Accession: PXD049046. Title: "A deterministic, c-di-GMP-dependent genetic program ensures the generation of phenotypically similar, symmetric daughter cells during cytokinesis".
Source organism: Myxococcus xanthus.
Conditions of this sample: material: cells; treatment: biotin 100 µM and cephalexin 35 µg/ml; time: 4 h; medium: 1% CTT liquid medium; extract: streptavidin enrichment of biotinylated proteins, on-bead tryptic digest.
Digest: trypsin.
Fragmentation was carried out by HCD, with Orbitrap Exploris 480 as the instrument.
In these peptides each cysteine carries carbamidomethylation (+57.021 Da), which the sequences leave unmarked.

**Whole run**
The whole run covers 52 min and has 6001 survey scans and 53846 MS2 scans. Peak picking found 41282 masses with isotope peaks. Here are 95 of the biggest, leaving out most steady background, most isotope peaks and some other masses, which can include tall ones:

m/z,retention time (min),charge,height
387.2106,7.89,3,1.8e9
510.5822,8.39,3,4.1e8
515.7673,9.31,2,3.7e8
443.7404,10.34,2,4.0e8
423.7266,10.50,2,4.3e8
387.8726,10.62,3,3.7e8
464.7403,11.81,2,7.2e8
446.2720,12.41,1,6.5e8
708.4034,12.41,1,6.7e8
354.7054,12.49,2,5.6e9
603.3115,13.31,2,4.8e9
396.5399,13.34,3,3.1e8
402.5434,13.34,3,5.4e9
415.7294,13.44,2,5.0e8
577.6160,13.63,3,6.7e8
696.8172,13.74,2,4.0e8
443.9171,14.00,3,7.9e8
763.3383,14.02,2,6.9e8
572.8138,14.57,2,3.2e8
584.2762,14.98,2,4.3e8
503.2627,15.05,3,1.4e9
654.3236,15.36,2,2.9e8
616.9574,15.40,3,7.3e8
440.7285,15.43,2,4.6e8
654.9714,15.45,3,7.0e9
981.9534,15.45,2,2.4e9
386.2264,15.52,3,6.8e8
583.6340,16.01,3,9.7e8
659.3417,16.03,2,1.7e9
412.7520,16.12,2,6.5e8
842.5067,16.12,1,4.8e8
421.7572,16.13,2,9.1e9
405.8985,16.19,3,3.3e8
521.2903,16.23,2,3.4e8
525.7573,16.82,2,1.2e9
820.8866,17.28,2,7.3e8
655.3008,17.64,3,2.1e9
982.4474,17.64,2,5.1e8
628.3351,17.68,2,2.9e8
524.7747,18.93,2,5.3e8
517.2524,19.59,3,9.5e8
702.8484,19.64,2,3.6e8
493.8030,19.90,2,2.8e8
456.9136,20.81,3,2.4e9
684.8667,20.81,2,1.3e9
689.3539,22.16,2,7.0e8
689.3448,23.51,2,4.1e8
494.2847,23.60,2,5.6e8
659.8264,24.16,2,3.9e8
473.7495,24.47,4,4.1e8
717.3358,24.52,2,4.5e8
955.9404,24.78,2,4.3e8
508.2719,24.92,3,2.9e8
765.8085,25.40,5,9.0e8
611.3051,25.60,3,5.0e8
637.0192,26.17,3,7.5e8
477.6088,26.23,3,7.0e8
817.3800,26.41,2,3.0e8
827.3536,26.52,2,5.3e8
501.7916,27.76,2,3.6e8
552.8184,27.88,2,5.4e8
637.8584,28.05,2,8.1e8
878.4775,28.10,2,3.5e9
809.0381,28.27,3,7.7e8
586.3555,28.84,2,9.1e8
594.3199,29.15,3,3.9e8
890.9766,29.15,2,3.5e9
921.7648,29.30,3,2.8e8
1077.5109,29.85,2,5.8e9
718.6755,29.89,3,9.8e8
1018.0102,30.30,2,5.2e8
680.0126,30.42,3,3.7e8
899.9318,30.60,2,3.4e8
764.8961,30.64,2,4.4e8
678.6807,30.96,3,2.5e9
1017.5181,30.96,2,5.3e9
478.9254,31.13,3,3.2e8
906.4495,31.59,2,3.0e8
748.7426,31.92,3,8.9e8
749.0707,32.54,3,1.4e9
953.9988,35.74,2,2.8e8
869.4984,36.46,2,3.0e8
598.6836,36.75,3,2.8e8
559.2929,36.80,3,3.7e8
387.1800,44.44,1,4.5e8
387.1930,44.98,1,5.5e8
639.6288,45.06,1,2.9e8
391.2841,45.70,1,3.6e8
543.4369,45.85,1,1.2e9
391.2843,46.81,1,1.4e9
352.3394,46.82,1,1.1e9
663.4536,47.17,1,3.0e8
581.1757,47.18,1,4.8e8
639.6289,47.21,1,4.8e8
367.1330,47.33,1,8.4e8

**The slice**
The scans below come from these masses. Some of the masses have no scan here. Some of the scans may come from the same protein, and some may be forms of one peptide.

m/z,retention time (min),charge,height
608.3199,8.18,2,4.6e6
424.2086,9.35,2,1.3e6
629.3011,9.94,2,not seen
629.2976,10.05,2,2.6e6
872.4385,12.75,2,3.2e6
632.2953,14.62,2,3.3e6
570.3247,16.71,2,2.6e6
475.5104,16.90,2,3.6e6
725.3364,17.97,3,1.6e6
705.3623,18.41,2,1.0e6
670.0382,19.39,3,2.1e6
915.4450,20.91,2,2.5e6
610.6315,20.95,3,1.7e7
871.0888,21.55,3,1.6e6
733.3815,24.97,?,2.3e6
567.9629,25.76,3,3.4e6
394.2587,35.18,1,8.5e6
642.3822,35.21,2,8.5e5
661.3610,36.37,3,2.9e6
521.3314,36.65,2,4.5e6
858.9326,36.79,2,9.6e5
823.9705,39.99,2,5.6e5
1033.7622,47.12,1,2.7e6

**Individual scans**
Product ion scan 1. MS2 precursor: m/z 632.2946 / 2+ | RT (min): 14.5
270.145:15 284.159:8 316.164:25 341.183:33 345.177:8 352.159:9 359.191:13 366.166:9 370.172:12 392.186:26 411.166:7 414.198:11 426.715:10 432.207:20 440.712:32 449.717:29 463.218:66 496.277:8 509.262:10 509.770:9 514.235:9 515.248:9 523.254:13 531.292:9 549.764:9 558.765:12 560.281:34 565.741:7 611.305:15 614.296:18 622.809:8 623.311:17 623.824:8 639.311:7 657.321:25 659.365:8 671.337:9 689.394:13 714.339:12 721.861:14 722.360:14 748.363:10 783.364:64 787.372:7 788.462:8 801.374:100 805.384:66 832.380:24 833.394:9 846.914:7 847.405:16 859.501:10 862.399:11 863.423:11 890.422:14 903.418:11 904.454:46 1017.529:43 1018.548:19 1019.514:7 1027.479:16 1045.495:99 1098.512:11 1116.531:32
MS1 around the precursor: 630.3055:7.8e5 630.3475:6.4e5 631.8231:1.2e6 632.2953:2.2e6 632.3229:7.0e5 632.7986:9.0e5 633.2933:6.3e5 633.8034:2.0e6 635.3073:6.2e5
Best match: KTDSPGAGSPFAE
Estimated probability: 99%
Protein: Gliding motility protein MglB (mglB, Q1DB03)
Labelled peaks: 366.166 y3 +FAE; 463.218 y4 +P; 832.380 y9; 345.177 b3 +KTD; 432.207 b4 +S; 657.321 b7 +PGA; 714.339 b8 +G; 801.374 b9 +S; 449.717 b10(2+) +P; 1045.495 b11 +F; 523.254 b11(2+); 1116.531 b12 +A; 558.765 b12(2+); 414.198 b4-H2O; 639.311 b7-H2O; 783.364 b9-H2O; 392.186 b9-H2O(2+); 440.712 b10-H2O(2+); 1027.479 b11-H2O; 1098.512 b12-H2O; 549.764 b12-H2O(2+); 316.164 internal-PFA; 370.172 internal-PGAGS

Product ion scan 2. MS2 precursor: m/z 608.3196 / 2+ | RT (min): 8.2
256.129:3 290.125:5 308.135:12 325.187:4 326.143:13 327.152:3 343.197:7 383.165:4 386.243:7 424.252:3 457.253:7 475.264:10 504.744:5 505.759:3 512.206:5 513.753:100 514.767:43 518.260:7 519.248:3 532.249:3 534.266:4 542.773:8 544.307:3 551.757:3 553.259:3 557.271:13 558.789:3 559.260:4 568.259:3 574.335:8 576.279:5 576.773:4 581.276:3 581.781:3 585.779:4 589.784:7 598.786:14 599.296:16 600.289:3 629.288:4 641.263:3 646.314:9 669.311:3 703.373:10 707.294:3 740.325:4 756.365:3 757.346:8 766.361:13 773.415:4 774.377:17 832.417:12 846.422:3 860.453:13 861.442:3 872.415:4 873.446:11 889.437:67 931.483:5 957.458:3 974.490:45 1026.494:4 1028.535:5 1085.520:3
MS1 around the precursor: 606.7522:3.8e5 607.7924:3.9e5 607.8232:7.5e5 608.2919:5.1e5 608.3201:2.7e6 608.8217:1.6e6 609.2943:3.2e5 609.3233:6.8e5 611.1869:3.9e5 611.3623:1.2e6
Best match: LQTVQQNQEK
Estimated probability: 99%
Protein: General secretory system II protein E, N-terminal domain protein (MXAN_1090, Q1DDC3)
Labelled peaks: 518.260 y4; 646.314 y5 +Q; 774.377 y6 +Q; 873.446 y7 +V; 974.490 y8 +T; 343.197 b3 +LQT; 629.288 y5-NH3; 756.365 y6-H2O; 757.346 y6-NH3; 957.458 y8-NH3; 1085.520 y9-NH3; 542.773 y9-H2O(2+); 325.187 b3-H2O; 424.252 b4-H2O
Looks chimeric with: TSHGEEVSVNR, charge 2, m/z 607.79; its peaks: 383.165 b4; 475.264 y4; 574.335 y5; 703.373 y6; 740.325 b7; 832.417 y7; 889.437 y8; 1026.494 y9

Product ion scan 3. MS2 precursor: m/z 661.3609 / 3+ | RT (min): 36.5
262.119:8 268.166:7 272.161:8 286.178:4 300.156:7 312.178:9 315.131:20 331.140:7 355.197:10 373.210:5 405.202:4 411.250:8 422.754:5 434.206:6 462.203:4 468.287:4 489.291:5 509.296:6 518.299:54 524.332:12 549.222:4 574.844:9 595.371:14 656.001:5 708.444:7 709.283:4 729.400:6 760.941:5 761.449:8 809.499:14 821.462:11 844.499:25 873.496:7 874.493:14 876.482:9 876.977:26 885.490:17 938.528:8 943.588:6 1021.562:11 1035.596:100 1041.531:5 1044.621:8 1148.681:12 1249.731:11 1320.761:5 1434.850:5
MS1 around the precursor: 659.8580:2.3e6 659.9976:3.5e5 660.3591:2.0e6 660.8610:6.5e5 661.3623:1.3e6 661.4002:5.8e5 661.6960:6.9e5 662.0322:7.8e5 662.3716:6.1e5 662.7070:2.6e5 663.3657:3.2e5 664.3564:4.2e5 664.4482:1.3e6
Best match: AENFSLATLPETLALVHR
Estimated probability: 99%
Protein: Peptidase, U32 family (MXAN_5839, Q1D047)
Labelled peaks: 312.178 y2 +HR; 411.250 y3 +V; 524.332 y4 +L; 595.371 y5 +A; 708.444 y6 +L; 809.499 y7 +T; 938.528 y8 +E; 1035.596 y9 +P; 518.299 y9(2+); 1148.681 y10 +L; 574.844 y10(2+); 1249.731 y11 +T; 1320.761 y12 +A; 760.941 y14(2+) +SL; 315.131 b3 +AEN; 462.203 b4 +F; 549.222 b5 +S; 509.296 y9-H2O(2+); 434.206 a4; 262.119 internal-NF; 268.166 internal-LAT-H2O; 272.161 internal-SLA; 286.178 internal-LAT; 373.210 internal-SLAT; 761.449 y14(2+) 13C

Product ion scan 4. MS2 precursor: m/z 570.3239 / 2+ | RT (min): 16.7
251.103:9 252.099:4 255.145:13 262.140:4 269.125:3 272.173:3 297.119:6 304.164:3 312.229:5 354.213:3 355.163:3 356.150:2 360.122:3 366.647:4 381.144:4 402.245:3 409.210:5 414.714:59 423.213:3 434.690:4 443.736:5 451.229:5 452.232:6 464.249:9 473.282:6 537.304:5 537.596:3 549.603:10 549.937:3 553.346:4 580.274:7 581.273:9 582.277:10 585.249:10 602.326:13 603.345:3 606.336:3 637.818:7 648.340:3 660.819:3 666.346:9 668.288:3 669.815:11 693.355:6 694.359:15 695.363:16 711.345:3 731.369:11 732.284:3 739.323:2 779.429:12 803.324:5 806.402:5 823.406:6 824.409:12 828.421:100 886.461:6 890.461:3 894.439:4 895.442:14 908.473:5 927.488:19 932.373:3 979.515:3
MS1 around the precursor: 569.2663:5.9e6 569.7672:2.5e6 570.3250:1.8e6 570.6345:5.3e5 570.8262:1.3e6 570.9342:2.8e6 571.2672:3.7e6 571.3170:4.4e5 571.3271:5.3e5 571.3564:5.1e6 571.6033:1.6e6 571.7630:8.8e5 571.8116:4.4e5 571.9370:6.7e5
Best match: VIVPEEAGAVR
Estimated probability: 99%
Protein: Uncharacterized protein (MXAN_6189, Q1CZ53)
Labelled peaks: 402.245 y4; 473.282 y5 +A; 602.326 y6 +E; 731.369 y7 +E; 828.421 y8 +P; 414.714 y8(2+); 927.488 y9 +V; 464.249 y9(2+); 312.229 b3 +VIV

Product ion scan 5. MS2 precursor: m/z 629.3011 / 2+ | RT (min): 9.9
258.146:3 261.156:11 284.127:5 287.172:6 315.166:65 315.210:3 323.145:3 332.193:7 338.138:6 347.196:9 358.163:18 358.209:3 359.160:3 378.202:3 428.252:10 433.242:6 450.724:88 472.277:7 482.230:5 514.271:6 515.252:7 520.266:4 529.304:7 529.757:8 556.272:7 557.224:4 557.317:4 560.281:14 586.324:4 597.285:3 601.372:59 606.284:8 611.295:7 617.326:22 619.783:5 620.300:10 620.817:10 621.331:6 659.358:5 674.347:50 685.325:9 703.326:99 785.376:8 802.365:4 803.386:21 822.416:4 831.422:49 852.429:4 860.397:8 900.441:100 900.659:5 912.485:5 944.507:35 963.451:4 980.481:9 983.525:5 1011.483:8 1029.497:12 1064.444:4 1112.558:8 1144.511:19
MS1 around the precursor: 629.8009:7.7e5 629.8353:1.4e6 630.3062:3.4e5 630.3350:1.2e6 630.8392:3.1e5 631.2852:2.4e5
Best match: IDEPEGPSTAGGK
Estimated probability: 99%
Protein: Uncharacterized protein (MXAN_6189, Q1CZ53)
Labelled peaks: 261.156 y3 +GGK; 332.193 y4 +A; 433.242 y5 +T; 617.326 y7 +PS; 674.347 y8 +G; 803.386 y9 +E; 900.441 y10 +P; 450.724 y10(2+); 515.252 y11(2+) +E; 1144.511 y12 +D; 358.163 b3 +IDE; 315.166 y4-NH3; 785.376 y9-H2O; 1011.483 y11-H2O; 620.300 p-H2O(2+); 284.127 internal-PEG
Looks chimeric with: SNIIKPGSDAEK, charge 2, m/z 629.84; its peaks: 428.252 b4; 703.326 y7; 831.422 y8; 912.485 b9; 944.507 y9; 1112.558 b11

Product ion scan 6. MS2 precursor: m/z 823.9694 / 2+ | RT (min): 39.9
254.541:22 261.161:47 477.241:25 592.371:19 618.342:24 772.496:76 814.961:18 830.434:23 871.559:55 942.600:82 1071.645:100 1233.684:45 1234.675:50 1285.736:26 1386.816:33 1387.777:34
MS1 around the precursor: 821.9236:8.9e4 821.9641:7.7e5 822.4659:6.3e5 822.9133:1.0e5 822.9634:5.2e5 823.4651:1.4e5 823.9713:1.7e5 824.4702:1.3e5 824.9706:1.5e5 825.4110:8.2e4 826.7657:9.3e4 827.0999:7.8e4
Best match: FLTDVEAVLTQAVIK
Estimated probability: 99%
Protein: Uncharacterized protein (MXAN_6189, Q1CZ53)
Labelled peaks: 772.496 y7; 871.559 y8 +V; 942.600 y9 +A; 1071.645 y10 +E; 1285.736 y12 +DV; 261.161 b2 +FL; 477.241 b4 +TD; 814.961 p-H2O(2+)

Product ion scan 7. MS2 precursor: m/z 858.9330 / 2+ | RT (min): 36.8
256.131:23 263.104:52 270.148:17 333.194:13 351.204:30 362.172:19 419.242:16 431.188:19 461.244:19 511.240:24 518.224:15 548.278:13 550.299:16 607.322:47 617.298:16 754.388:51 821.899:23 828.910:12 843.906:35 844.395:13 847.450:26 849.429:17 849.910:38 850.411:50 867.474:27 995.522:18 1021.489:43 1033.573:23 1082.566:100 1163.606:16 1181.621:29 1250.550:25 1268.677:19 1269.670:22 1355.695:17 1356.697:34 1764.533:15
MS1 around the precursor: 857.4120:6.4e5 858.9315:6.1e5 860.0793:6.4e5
Best match: FDVSSVSQLFGAQFGK
Estimated probability: 99%
Protein: Lipoprotein (MXAN_5331, Q1D1J2)
Labelled peaks: 351.204 y3 +FGK; 550.299 y5 +AQ; 607.322 y6 +G; 754.388 y7 +F; 867.474 y8 +L; 995.522 y9 +Q; 1082.566 y10 +S; 1181.621 y11 +V; 1268.677 y12 +S; 1355.695 y13 +S; 263.104 b2 +FD; 362.172 b3 +V; 333.194 y3-H2O; 431.188 b4-H2O; 518.224 b5-H2O; 617.298 b6-H2O; 1269.670 y12 13C

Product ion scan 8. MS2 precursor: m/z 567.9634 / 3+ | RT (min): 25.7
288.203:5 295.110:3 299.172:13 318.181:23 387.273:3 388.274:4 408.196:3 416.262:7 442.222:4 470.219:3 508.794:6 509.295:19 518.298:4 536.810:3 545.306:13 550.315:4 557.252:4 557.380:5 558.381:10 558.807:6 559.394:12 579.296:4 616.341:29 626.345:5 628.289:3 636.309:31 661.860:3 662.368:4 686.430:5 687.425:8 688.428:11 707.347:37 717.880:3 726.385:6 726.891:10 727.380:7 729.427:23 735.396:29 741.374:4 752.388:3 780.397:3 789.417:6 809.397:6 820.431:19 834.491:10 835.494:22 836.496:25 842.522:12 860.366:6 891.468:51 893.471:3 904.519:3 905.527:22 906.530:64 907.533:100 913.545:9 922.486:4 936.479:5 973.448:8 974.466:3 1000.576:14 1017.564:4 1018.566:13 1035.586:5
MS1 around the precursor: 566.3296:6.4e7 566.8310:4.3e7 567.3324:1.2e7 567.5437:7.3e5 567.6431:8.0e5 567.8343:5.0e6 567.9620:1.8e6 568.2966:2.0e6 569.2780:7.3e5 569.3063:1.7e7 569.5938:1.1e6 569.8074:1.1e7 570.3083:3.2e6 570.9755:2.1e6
Best match: TMFANHSALLAEQLR
Estimated probability: 99%
Protein: Uncharacterized protein (MXAN_6189, Q1CZ53)
Labelled peaks: 288.203 y2 +LR; 416.262 y3 +Q; 545.306 y4 +E; 616.341 y5 +A; 729.427 y6 +L; 842.522 y7 +L; 913.545 y8 +A; 1000.576 y9 +S; 626.345 y11(2+) +NH; 661.860 y12(2+) +A; 735.396 y13(2+) +F; 860.366 b8; 973.448 b9 +L; 579.296 b11(2+) +LA; 726.385 y13-H2O(2+); 726.891 y13-NH3(2+)

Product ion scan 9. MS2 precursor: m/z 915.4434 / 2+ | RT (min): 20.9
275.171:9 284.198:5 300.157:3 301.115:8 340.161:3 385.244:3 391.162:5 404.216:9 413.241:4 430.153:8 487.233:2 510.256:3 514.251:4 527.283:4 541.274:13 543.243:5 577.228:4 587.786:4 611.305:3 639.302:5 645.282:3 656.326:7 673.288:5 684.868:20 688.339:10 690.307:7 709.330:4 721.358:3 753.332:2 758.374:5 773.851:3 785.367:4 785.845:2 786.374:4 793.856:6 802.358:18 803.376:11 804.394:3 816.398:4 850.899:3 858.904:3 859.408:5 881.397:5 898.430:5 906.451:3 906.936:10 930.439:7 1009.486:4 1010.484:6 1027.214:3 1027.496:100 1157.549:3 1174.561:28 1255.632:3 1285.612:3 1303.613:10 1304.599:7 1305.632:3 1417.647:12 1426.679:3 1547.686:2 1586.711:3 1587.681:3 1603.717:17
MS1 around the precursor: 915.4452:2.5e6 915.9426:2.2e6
Best match: LIGENEFPNQFHEGAK
Estimated probability: 99%
Protein: Gliding motility protein MglB (mglB, Q1DB03)
Labelled peaks: 275.171 y3 +GAK; 404.216 y4 +E; 541.274 y5 +H; 688.339 y6 +F; 816.398 y7 +Q; 930.439 y8 +N; 1027.496 y9 +P; 514.251 y9(2+); 1174.561 y10 +F; 587.786 y10(2+); 1303.613 y11 +E; 1417.647 y12 +N; 709.330 y12(2+); 773.851 y13(2+) +E; 1603.717 y14 +G; 802.358 y14(2+); 858.904 y15(2+) +I; 284.198 b3 +LIG; 413.241 b4 +E; 527.283 b5 +N; 656.326 b6 +E; 1426.679 b12; 1009.486 y9-H2O; 1157.549 y10-NH3; 1285.612 y11-H2O; 793.856 y14-NH3(2+); 510.256 b5-NH3; 639.302 b6-NH3; 786.374 b7-NH3; 385.244 a4; 906.451 p-H2O(2+); 906.936 p-NH3(2+); 300.157 internal-IGE; 301.115 internal-GEN; 340.161 internal-PNQ; 391.162 internal-NEF; 487.233 internal-FPNQ; 753.332 internal-PNQFHE; 859.408 y15(2+) 13C

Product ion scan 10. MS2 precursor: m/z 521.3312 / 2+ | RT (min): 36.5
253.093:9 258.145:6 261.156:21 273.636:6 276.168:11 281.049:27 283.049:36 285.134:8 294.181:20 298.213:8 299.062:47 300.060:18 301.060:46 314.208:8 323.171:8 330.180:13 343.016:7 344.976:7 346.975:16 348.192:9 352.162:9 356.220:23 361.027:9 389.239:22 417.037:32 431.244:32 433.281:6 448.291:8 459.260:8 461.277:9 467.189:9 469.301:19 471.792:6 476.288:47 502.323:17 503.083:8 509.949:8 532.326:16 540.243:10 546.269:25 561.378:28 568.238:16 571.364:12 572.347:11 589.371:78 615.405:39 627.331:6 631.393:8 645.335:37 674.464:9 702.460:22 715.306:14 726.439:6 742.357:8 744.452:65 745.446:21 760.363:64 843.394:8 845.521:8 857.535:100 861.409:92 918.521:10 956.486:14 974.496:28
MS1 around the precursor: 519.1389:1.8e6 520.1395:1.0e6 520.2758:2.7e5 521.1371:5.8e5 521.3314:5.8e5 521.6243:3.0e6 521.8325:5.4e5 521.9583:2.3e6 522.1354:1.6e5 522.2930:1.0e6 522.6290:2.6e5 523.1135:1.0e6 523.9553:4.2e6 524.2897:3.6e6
Best match: ALLELLLEK
Estimated probability: 99%
Protein: General secretory system II protein E, N-terminal domain protein (MXAN_1090, Q1DDC3)
Labelled peaks: 389.239 y3 +LEK; 502.323 y4 +L; 615.405 y5 +L; 744.452 y6 +E; 857.535 y7 +L; 298.213 b3 +ALL; 258.145 y2-H2O; 726.439 y6-H2O
Looks chimeric with: KFSLILTDVDHFK, charge 3, m/z 521.62; its peaks: 276.168 b2; 294.181 y2; 476.288 b4; 546.269 y4; 589.371 b5; 645.335 y5; 702.460 b6; 760.363 y6; 861.409 y7; 974.496 y8

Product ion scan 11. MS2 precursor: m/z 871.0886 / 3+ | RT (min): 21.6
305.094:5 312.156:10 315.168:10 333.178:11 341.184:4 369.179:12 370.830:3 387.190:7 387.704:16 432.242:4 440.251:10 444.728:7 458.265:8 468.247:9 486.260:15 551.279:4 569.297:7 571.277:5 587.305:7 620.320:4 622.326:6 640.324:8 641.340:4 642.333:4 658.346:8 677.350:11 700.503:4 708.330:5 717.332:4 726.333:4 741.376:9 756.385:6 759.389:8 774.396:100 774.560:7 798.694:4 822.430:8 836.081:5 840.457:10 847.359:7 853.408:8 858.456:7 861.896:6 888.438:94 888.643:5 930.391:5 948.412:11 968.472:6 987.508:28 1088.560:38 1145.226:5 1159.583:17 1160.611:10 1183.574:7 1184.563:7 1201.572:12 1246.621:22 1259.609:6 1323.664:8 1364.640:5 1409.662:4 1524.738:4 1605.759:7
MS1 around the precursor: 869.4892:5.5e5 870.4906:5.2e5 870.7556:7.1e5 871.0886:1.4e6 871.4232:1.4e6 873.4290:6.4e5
Best match: none found

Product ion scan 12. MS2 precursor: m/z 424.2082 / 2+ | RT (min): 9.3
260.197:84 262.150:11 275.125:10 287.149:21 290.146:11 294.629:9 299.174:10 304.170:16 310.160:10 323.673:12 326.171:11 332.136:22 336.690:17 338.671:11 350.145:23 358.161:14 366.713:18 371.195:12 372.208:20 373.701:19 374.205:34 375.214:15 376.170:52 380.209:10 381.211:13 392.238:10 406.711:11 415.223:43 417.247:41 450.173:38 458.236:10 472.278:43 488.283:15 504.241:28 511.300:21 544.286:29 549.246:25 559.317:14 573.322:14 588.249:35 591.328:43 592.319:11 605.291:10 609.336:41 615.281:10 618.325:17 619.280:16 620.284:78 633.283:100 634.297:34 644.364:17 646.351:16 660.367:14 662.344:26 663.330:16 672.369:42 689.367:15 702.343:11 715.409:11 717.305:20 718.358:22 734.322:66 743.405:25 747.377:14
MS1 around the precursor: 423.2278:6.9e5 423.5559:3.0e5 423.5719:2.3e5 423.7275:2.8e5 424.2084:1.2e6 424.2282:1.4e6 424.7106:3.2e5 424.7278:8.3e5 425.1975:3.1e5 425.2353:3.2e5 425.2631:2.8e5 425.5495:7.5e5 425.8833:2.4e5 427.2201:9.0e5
Best match: INAVCDR
Estimated probability: 95%
Protein: Gliding motility protein MglB (mglB, Q1DB03)
Labelled peaks: 290.146 y2 +DR; 450.173 y3 +C; 549.246 y4 +V; 275.125 y4(2+); 620.284 y5 +A; 734.322 y6 +N; 299.174 b3 +INA; 717.305 y6-NH3; 381.211 b4-NH3

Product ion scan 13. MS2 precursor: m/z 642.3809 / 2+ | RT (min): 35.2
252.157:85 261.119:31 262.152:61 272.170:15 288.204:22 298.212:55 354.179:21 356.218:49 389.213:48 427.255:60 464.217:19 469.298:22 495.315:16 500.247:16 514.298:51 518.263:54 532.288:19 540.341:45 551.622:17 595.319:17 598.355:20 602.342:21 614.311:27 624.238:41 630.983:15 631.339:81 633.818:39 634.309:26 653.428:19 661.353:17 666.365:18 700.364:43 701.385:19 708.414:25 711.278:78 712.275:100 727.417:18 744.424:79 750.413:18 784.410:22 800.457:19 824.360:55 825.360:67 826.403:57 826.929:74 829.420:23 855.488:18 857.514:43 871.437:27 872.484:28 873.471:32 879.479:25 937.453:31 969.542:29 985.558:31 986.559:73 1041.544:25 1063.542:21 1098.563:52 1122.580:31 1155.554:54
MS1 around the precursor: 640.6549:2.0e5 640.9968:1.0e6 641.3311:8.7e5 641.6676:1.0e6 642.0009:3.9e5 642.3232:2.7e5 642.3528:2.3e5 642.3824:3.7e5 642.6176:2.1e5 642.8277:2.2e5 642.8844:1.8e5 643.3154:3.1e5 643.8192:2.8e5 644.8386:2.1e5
Against scan 10, this peptide measures about 242.10 Da heavier. Recurring here: that scan's b3. Moved by the same mass: scan 10's y3 to 631.339 (y5 here), y4 to 744.424 (y6 here), y5 to 857.514 (y7 here), y6 to 986.559 (y8 here).
Best match: ALLELLLEKNQ
Estimated probability: 99%
Protein: General secretory system II protein E, N-terminal domain protein (MXAN_1090, Q1DDC3)
Labelled peaks: 261.119 y2 +NQ; 389.213 y3 +K; 518.263 y4 +E; 631.339 y5 +L; 744.424 y6 +L; 857.514 y7 +L; 986.559 y8 +E; 298.212 b3 +ALL; 427.255 b4 +E; 540.341 b5 +L; 653.428 b6 +L; 500.247 y4-H2O; 614.311 y5-NH3; 969.542 y8-NH3; 598.355 y10-NH3(2+); 356.218 internal-LLE

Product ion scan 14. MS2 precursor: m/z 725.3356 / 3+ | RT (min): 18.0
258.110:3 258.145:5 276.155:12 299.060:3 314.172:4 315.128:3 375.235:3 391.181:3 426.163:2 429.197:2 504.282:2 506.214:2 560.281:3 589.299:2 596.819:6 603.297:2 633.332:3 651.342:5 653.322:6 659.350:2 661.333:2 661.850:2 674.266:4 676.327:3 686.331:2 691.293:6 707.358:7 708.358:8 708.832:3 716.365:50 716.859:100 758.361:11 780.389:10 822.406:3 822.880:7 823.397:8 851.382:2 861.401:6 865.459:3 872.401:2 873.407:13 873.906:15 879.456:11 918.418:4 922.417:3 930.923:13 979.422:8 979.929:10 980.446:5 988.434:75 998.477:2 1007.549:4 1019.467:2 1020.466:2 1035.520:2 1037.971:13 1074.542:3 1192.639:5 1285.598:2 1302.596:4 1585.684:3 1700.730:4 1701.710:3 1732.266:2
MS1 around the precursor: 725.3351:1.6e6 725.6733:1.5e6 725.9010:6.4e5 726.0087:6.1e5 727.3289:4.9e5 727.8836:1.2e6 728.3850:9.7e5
Best match: VVDDTEGRPWTGGLGQDDEK
Estimated probability: 99%
Protein: Peptidase, U32 family (MXAN_5839, Q1D047)
Labelled peaks: 276.155 y2 +EK; 391.181 y3 +D; 506.214 y4 +D; 691.293 y6 +GQ; 861.401 y8 +GL; 918.418 y9 +G; 1019.467 y10 +T; 1302.596 y12 +PW; 758.361 y14(2+) +GR; 822.880 y15(2+) +E; 873.407 y16(2+) +T; 930.923 y17(2+) +D; 988.434 y18(2+) +D; 1037.971 y19(2+) +V; 314.172 b3 +VVD; 429.197 b4 +D; 872.401 b8; 258.145 y2-H2O; 674.266 y6-NH3; 922.417 y17-NH3(2+); 979.422 y18-H2O(2+); 979.929 y18-NH3(2+); 873.906 y16(2+) 13C

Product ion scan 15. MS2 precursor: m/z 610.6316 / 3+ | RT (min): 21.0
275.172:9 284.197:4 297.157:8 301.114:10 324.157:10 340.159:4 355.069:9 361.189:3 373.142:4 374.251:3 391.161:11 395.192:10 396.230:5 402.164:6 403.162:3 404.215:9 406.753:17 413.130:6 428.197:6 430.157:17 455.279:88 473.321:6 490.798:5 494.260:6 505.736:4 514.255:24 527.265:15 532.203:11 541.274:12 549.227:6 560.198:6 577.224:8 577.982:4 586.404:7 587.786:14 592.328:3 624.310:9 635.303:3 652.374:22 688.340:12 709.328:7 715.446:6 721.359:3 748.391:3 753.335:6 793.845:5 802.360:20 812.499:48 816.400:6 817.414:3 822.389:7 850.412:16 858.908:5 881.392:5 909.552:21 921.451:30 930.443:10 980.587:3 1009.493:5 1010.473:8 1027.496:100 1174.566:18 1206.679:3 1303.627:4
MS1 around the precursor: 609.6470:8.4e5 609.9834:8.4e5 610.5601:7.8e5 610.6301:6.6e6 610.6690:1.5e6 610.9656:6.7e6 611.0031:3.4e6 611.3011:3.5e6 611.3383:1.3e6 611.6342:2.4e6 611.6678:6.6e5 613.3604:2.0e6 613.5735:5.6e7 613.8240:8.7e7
Same neutral mass as scan 9, at another charge and at about the same time. The peaks in common include that scan's y8, y9, y9(2+), y10, y10(2+), y12(2+), y14(2+) and y15(2+).
Best match: LIGENEFPNQFHEGAK
Estimated probability: 99%
Protein: Gliding motility protein MglB (mglB, Q1DB03)
Labelled peaks: 275.172 y3 +GAK; 404.215 y4 +E; 541.274 y5 +H; 688.340 y6 +F; 816.400 y7 +Q; 930.443 y8 +N; 1027.496 y9 +P; 514.255 y9(2+); 1174.566 y10 +F; 587.786 y10(2+); 709.328 y12(2+) +NE; 802.360 y14(2+) +GE; 858.908 y15(2+) +I; 284.197 b3 +LIG; 1009.493 y9-H2O; 1010.473 y9-NH3; 505.736 y9-NH3(2+); 793.845 y14-NH3(2+); 301.114 internal-GEN; 340.159 internal-PNQ; 391.161 internal-NEF; 430.157 internal-GENE; 753.335 internal-PNQFHE
Looks chimeric with: VPAQMPPEAPPELVAKR, charge 3, m/z 610.67; its peaks: 374.251 y3; 473.321 y4; 527.265 b5; 586.404 y5; 715.446 y6; 812.499 y7; 850.412 b8; 909.552 y8; 921.451 b9; 980.587 y9; 1206.679 y11

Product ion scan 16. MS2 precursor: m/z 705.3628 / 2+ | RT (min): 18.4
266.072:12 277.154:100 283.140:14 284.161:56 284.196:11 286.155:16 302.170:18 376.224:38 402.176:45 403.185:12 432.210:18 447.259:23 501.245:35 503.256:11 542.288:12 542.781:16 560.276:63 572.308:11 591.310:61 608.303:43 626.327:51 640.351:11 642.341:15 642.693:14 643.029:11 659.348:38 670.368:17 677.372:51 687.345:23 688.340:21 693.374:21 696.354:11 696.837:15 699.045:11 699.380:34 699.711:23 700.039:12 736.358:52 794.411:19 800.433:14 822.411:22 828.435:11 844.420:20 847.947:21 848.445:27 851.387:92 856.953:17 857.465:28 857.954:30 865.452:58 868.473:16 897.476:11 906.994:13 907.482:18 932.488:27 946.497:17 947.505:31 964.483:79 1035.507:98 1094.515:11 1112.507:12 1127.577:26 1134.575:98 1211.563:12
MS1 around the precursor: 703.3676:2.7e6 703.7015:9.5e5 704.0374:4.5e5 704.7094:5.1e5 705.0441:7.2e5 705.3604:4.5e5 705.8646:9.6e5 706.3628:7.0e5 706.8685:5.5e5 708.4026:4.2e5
Best match: GPQYVATAVQGYR
Estimated probability: 90%
Protein: Peptidase, U32 family (MXAN_5839, Q1D047)
Labelled peaks: 693.374 y6; 794.411 y7 +T; 865.452 y8 +A; 1127.577 y10 +YV; 283.140 b3 +GPQ; 946.497 y9-H2O; 947.505 y9-NH3; 696.354 p-H2O(2+); 696.837 p-NH3(2+)

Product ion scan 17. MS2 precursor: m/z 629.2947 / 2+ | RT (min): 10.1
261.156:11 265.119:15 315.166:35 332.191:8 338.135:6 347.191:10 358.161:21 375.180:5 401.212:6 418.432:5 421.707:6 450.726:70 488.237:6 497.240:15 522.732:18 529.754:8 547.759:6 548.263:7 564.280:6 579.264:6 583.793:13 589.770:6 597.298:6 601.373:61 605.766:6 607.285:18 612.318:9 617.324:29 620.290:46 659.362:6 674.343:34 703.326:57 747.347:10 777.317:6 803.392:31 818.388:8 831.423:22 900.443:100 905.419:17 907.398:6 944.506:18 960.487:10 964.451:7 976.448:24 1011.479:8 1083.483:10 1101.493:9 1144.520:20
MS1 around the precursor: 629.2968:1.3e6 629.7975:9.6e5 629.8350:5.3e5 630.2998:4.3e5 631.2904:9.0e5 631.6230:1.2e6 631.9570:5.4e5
The same precursor as scan 5 and at about the same time. The peaks in common include that scan's y3, y4, y7, y8, y9, y10, y10(2+) and y12.
Best match: IDEPEGPSTAGGK
Estimated probability: 90%
Protein: Uncharacterized protein (MXAN_6189, Q1CZ53)
Labelled peaks: 261.156 y3 +GGK; 332.191 y4 +A; 617.324 y7 +PST; 674.343 y8 +G; 803.392 y9 +E; 900.443 y10 +P; 450.726 y10(2+); 1144.520 y12 +DE; 358.161 b3 +IDE; 315.166 y4-NH3; 1011.479 y11-H2O; 620.290 p-H2O(2+)

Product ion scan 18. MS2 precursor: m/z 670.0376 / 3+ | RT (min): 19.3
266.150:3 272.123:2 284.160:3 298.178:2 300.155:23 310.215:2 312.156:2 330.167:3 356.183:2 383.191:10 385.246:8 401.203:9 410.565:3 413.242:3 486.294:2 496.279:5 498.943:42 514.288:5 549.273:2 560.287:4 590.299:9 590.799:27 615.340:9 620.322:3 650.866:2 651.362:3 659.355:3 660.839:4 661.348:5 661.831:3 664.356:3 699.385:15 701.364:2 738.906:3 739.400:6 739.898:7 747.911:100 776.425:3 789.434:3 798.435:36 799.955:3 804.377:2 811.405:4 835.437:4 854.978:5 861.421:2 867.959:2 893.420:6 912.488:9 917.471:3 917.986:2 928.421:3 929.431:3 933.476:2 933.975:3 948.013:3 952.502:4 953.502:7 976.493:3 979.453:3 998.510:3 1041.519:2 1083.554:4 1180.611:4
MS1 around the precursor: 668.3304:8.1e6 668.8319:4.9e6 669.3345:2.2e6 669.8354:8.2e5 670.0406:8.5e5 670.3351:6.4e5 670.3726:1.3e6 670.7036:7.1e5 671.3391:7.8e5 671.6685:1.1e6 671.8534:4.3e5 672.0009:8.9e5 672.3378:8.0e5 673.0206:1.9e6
Best match: IADITPPAPAAAPPPRAPER
Estimated probability: 90%
Protein: General secretory system II protein E, N-terminal domain protein (MXAN_1090, Q1DDC3)
Labelled peaks: 615.340 y12(2+); 699.385 y14(2+) +PA; 747.911 y15(2+) +P; 798.435 y16(2+) +T; 854.978 y17(2+) +I; 912.488 y18(2+) +D; 948.013 y19(2+) +A; 300.155 b3 +IAD; 413.242 b4 +I; 514.288 b5 +T; 738.906 y15-H2O(2+); 739.400 y15-NH3(2+); 789.434 y16-H2O(2+); 496.279 b5-H2O; 385.246 a4; 486.294 a5; 664.356 p-NH3(3+); 266.150 internal-PPA; 312.156 internal-DIT-H2O; 330.167 internal-DIT; 401.203 internal-ADIT; 739.898 y15-NH3(2+) 13C

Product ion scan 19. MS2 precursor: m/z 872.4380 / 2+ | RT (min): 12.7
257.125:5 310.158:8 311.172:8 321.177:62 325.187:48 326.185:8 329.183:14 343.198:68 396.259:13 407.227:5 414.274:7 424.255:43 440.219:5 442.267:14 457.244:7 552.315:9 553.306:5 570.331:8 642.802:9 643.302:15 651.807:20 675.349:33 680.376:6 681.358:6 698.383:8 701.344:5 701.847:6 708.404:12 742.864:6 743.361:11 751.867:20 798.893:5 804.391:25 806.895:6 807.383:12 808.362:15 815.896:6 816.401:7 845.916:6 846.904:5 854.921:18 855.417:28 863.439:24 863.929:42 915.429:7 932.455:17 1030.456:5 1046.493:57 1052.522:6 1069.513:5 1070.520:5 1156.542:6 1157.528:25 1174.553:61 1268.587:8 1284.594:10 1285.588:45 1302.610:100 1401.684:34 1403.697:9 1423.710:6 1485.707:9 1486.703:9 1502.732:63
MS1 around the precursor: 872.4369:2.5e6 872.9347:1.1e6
Against scan 2, the neutral mass is about 528.24 Da heavier. The peaks in common include scan 2's b3. Shifted by that mass: that scan's y4 to 1046.493 (y7 here), y5 to 1174.553 (y8 here), y6 to 1302.610 (y9 here), y7 to 1401.684 (y10 here), y8 to 1502.732 (y11 here).
Best match: LQTVQQNQEK[Biotin]SSK
Estimated probability: 90%
Protein: General secretory system II protein E, N-terminal domain protein (MXAN_1090, Q1DDC3)
Labelled peaks: 321.177 y3 +SSK; 675.349 y4 +K[Biotin]; 804.391 y5 +E; 932.455 y6 +Q; 1046.493 y7 +N; 1174.553 y8 +Q; 1302.610 y9 +Q; 651.807 y9(2+); 1401.684 y10 +V; 701.344 y10(2+); 1502.732 y11 +T; 751.867 y11(2+); 815.896 y12(2+) +Q; 343.198 b3 +LQT; 442.267 b4 +V; 570.331 b5 +Q; 698.383 b6 +Q; 1423.710 b10; 915.429 y6-NH3; 1156.542 y8-H2O; 1157.528 y8-NH3; 1284.594 y9-H2O; 1285.588 y9-NH3; 642.802 y9-H2O(2+); 643.302 y9-NH3(2+); 1485.707 y11-NH3; 742.864 y11-H2O(2+); 743.361 y11-NH3(2+); 806.895 y12-H2O(2+); 807.383 y12-NH3(2+); 325.187 b3-H2O; 424.255 b4-H2O; 552.315 b5-H2O; 680.376 b6-H2O; 681.358 b6-NH3; 414.274 a4; 863.439 p-H2O(2+); 863.929 p-NH3(2+); 257.125 internal-QQ; 311.172 internal-QTV-H2O; 329.183 internal-QTV; 457.244 internal-QTVQ; 701.847 y10(2+) 13C; 816.401 y12(2+) 13C; 1486.703 y11-NH3 13C

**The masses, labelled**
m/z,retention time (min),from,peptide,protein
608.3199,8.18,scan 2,LQTVQQNQEK,"General secretory system II protein E, N-terminal domain protein (Q1DDC3)"
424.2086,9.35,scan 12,INAVCDR,mglB
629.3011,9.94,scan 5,IDEPEGPSTAGGK,Uncharacterized protein (Q1CZ53)
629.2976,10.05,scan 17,IDEPEGPSTAGGK,Uncharacterized protein (Q1CZ53)
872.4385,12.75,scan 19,LQTVQQNQEK[Biotin]SSK,"General secretory system II protein E, N-terminal domain protein (Q1DDC3)"
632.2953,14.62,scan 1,KTDSPGAGSPFAE,mglB
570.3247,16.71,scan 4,VIVPEEAGAVR,Uncharacterized protein (Q1CZ53)
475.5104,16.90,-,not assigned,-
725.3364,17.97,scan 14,VVDDTEGRPWTGGLGQDDEK,"Peptidase, U32 family (Q1D047)"
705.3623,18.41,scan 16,GPQYVATAVQGYR,"Peptidase, U32 family (Q1D047)"
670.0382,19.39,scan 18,IADITPPAPAAAPPPRAPER,"General secretory system II protein E, N-terminal domain protein (Q1DDC3)"
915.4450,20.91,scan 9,LIGENEFPNQFHEGAK,mglB
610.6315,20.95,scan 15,LIGENEFPNQFHEGAK,mglB
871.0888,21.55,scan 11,not assigned,-
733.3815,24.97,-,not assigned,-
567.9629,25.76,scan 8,TMFANHSALLAEQLR,Uncharacterized protein (Q1CZ53)
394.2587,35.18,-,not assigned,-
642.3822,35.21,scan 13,ALLELLLEKNQ,"General secretory system II protein E, N-terminal domain protein (Q1DDC3)"
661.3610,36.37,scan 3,AENFSLATLPETLALVHR,"Peptidase, U32 family (Q1D047)"
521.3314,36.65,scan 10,ALLELLLEK,"General secretory system II protein E, N-terminal domain protein (Q1DDC3)"
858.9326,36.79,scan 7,FDVSSVSQLFGAQFGK,Lipoprotein (Q1D1J2)
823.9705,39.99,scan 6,FLTDVEAVLTQAVIK,Uncharacterized protein (Q1CZ53)
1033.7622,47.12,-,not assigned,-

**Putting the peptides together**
- Scans 1, 9, 12 and 15: 3 peptides of Gliding motility protein MglB (mglB, Q1DB03). These scans cover residues 15-21, 72-87 and 135-147 of its 159 residues.
- Scans 2, 10, 13, 18 and 19: 5 peptides of General secretory system II protein E, N-terminal domain protein (MXAN_1090, Q1DDC3). These scans cover residues 188-207, 242-254 and 258-268 of its 280 residues.
- Scans 3, 14 and 16: 3 peptides of Peptidase, U32 family (MXAN_5839, Q1D047). These scans cover residues 43-60, 251-263 and 333-352 of its 878 residues.
- Scans 4, 5, 6, 8 and 17: 4 peptides of Uncharacterized protein (MXAN_6189, Q1CZ53). These scans cover residues 194-208, 226-238, 298-312 and 315-325 of its 362 residues.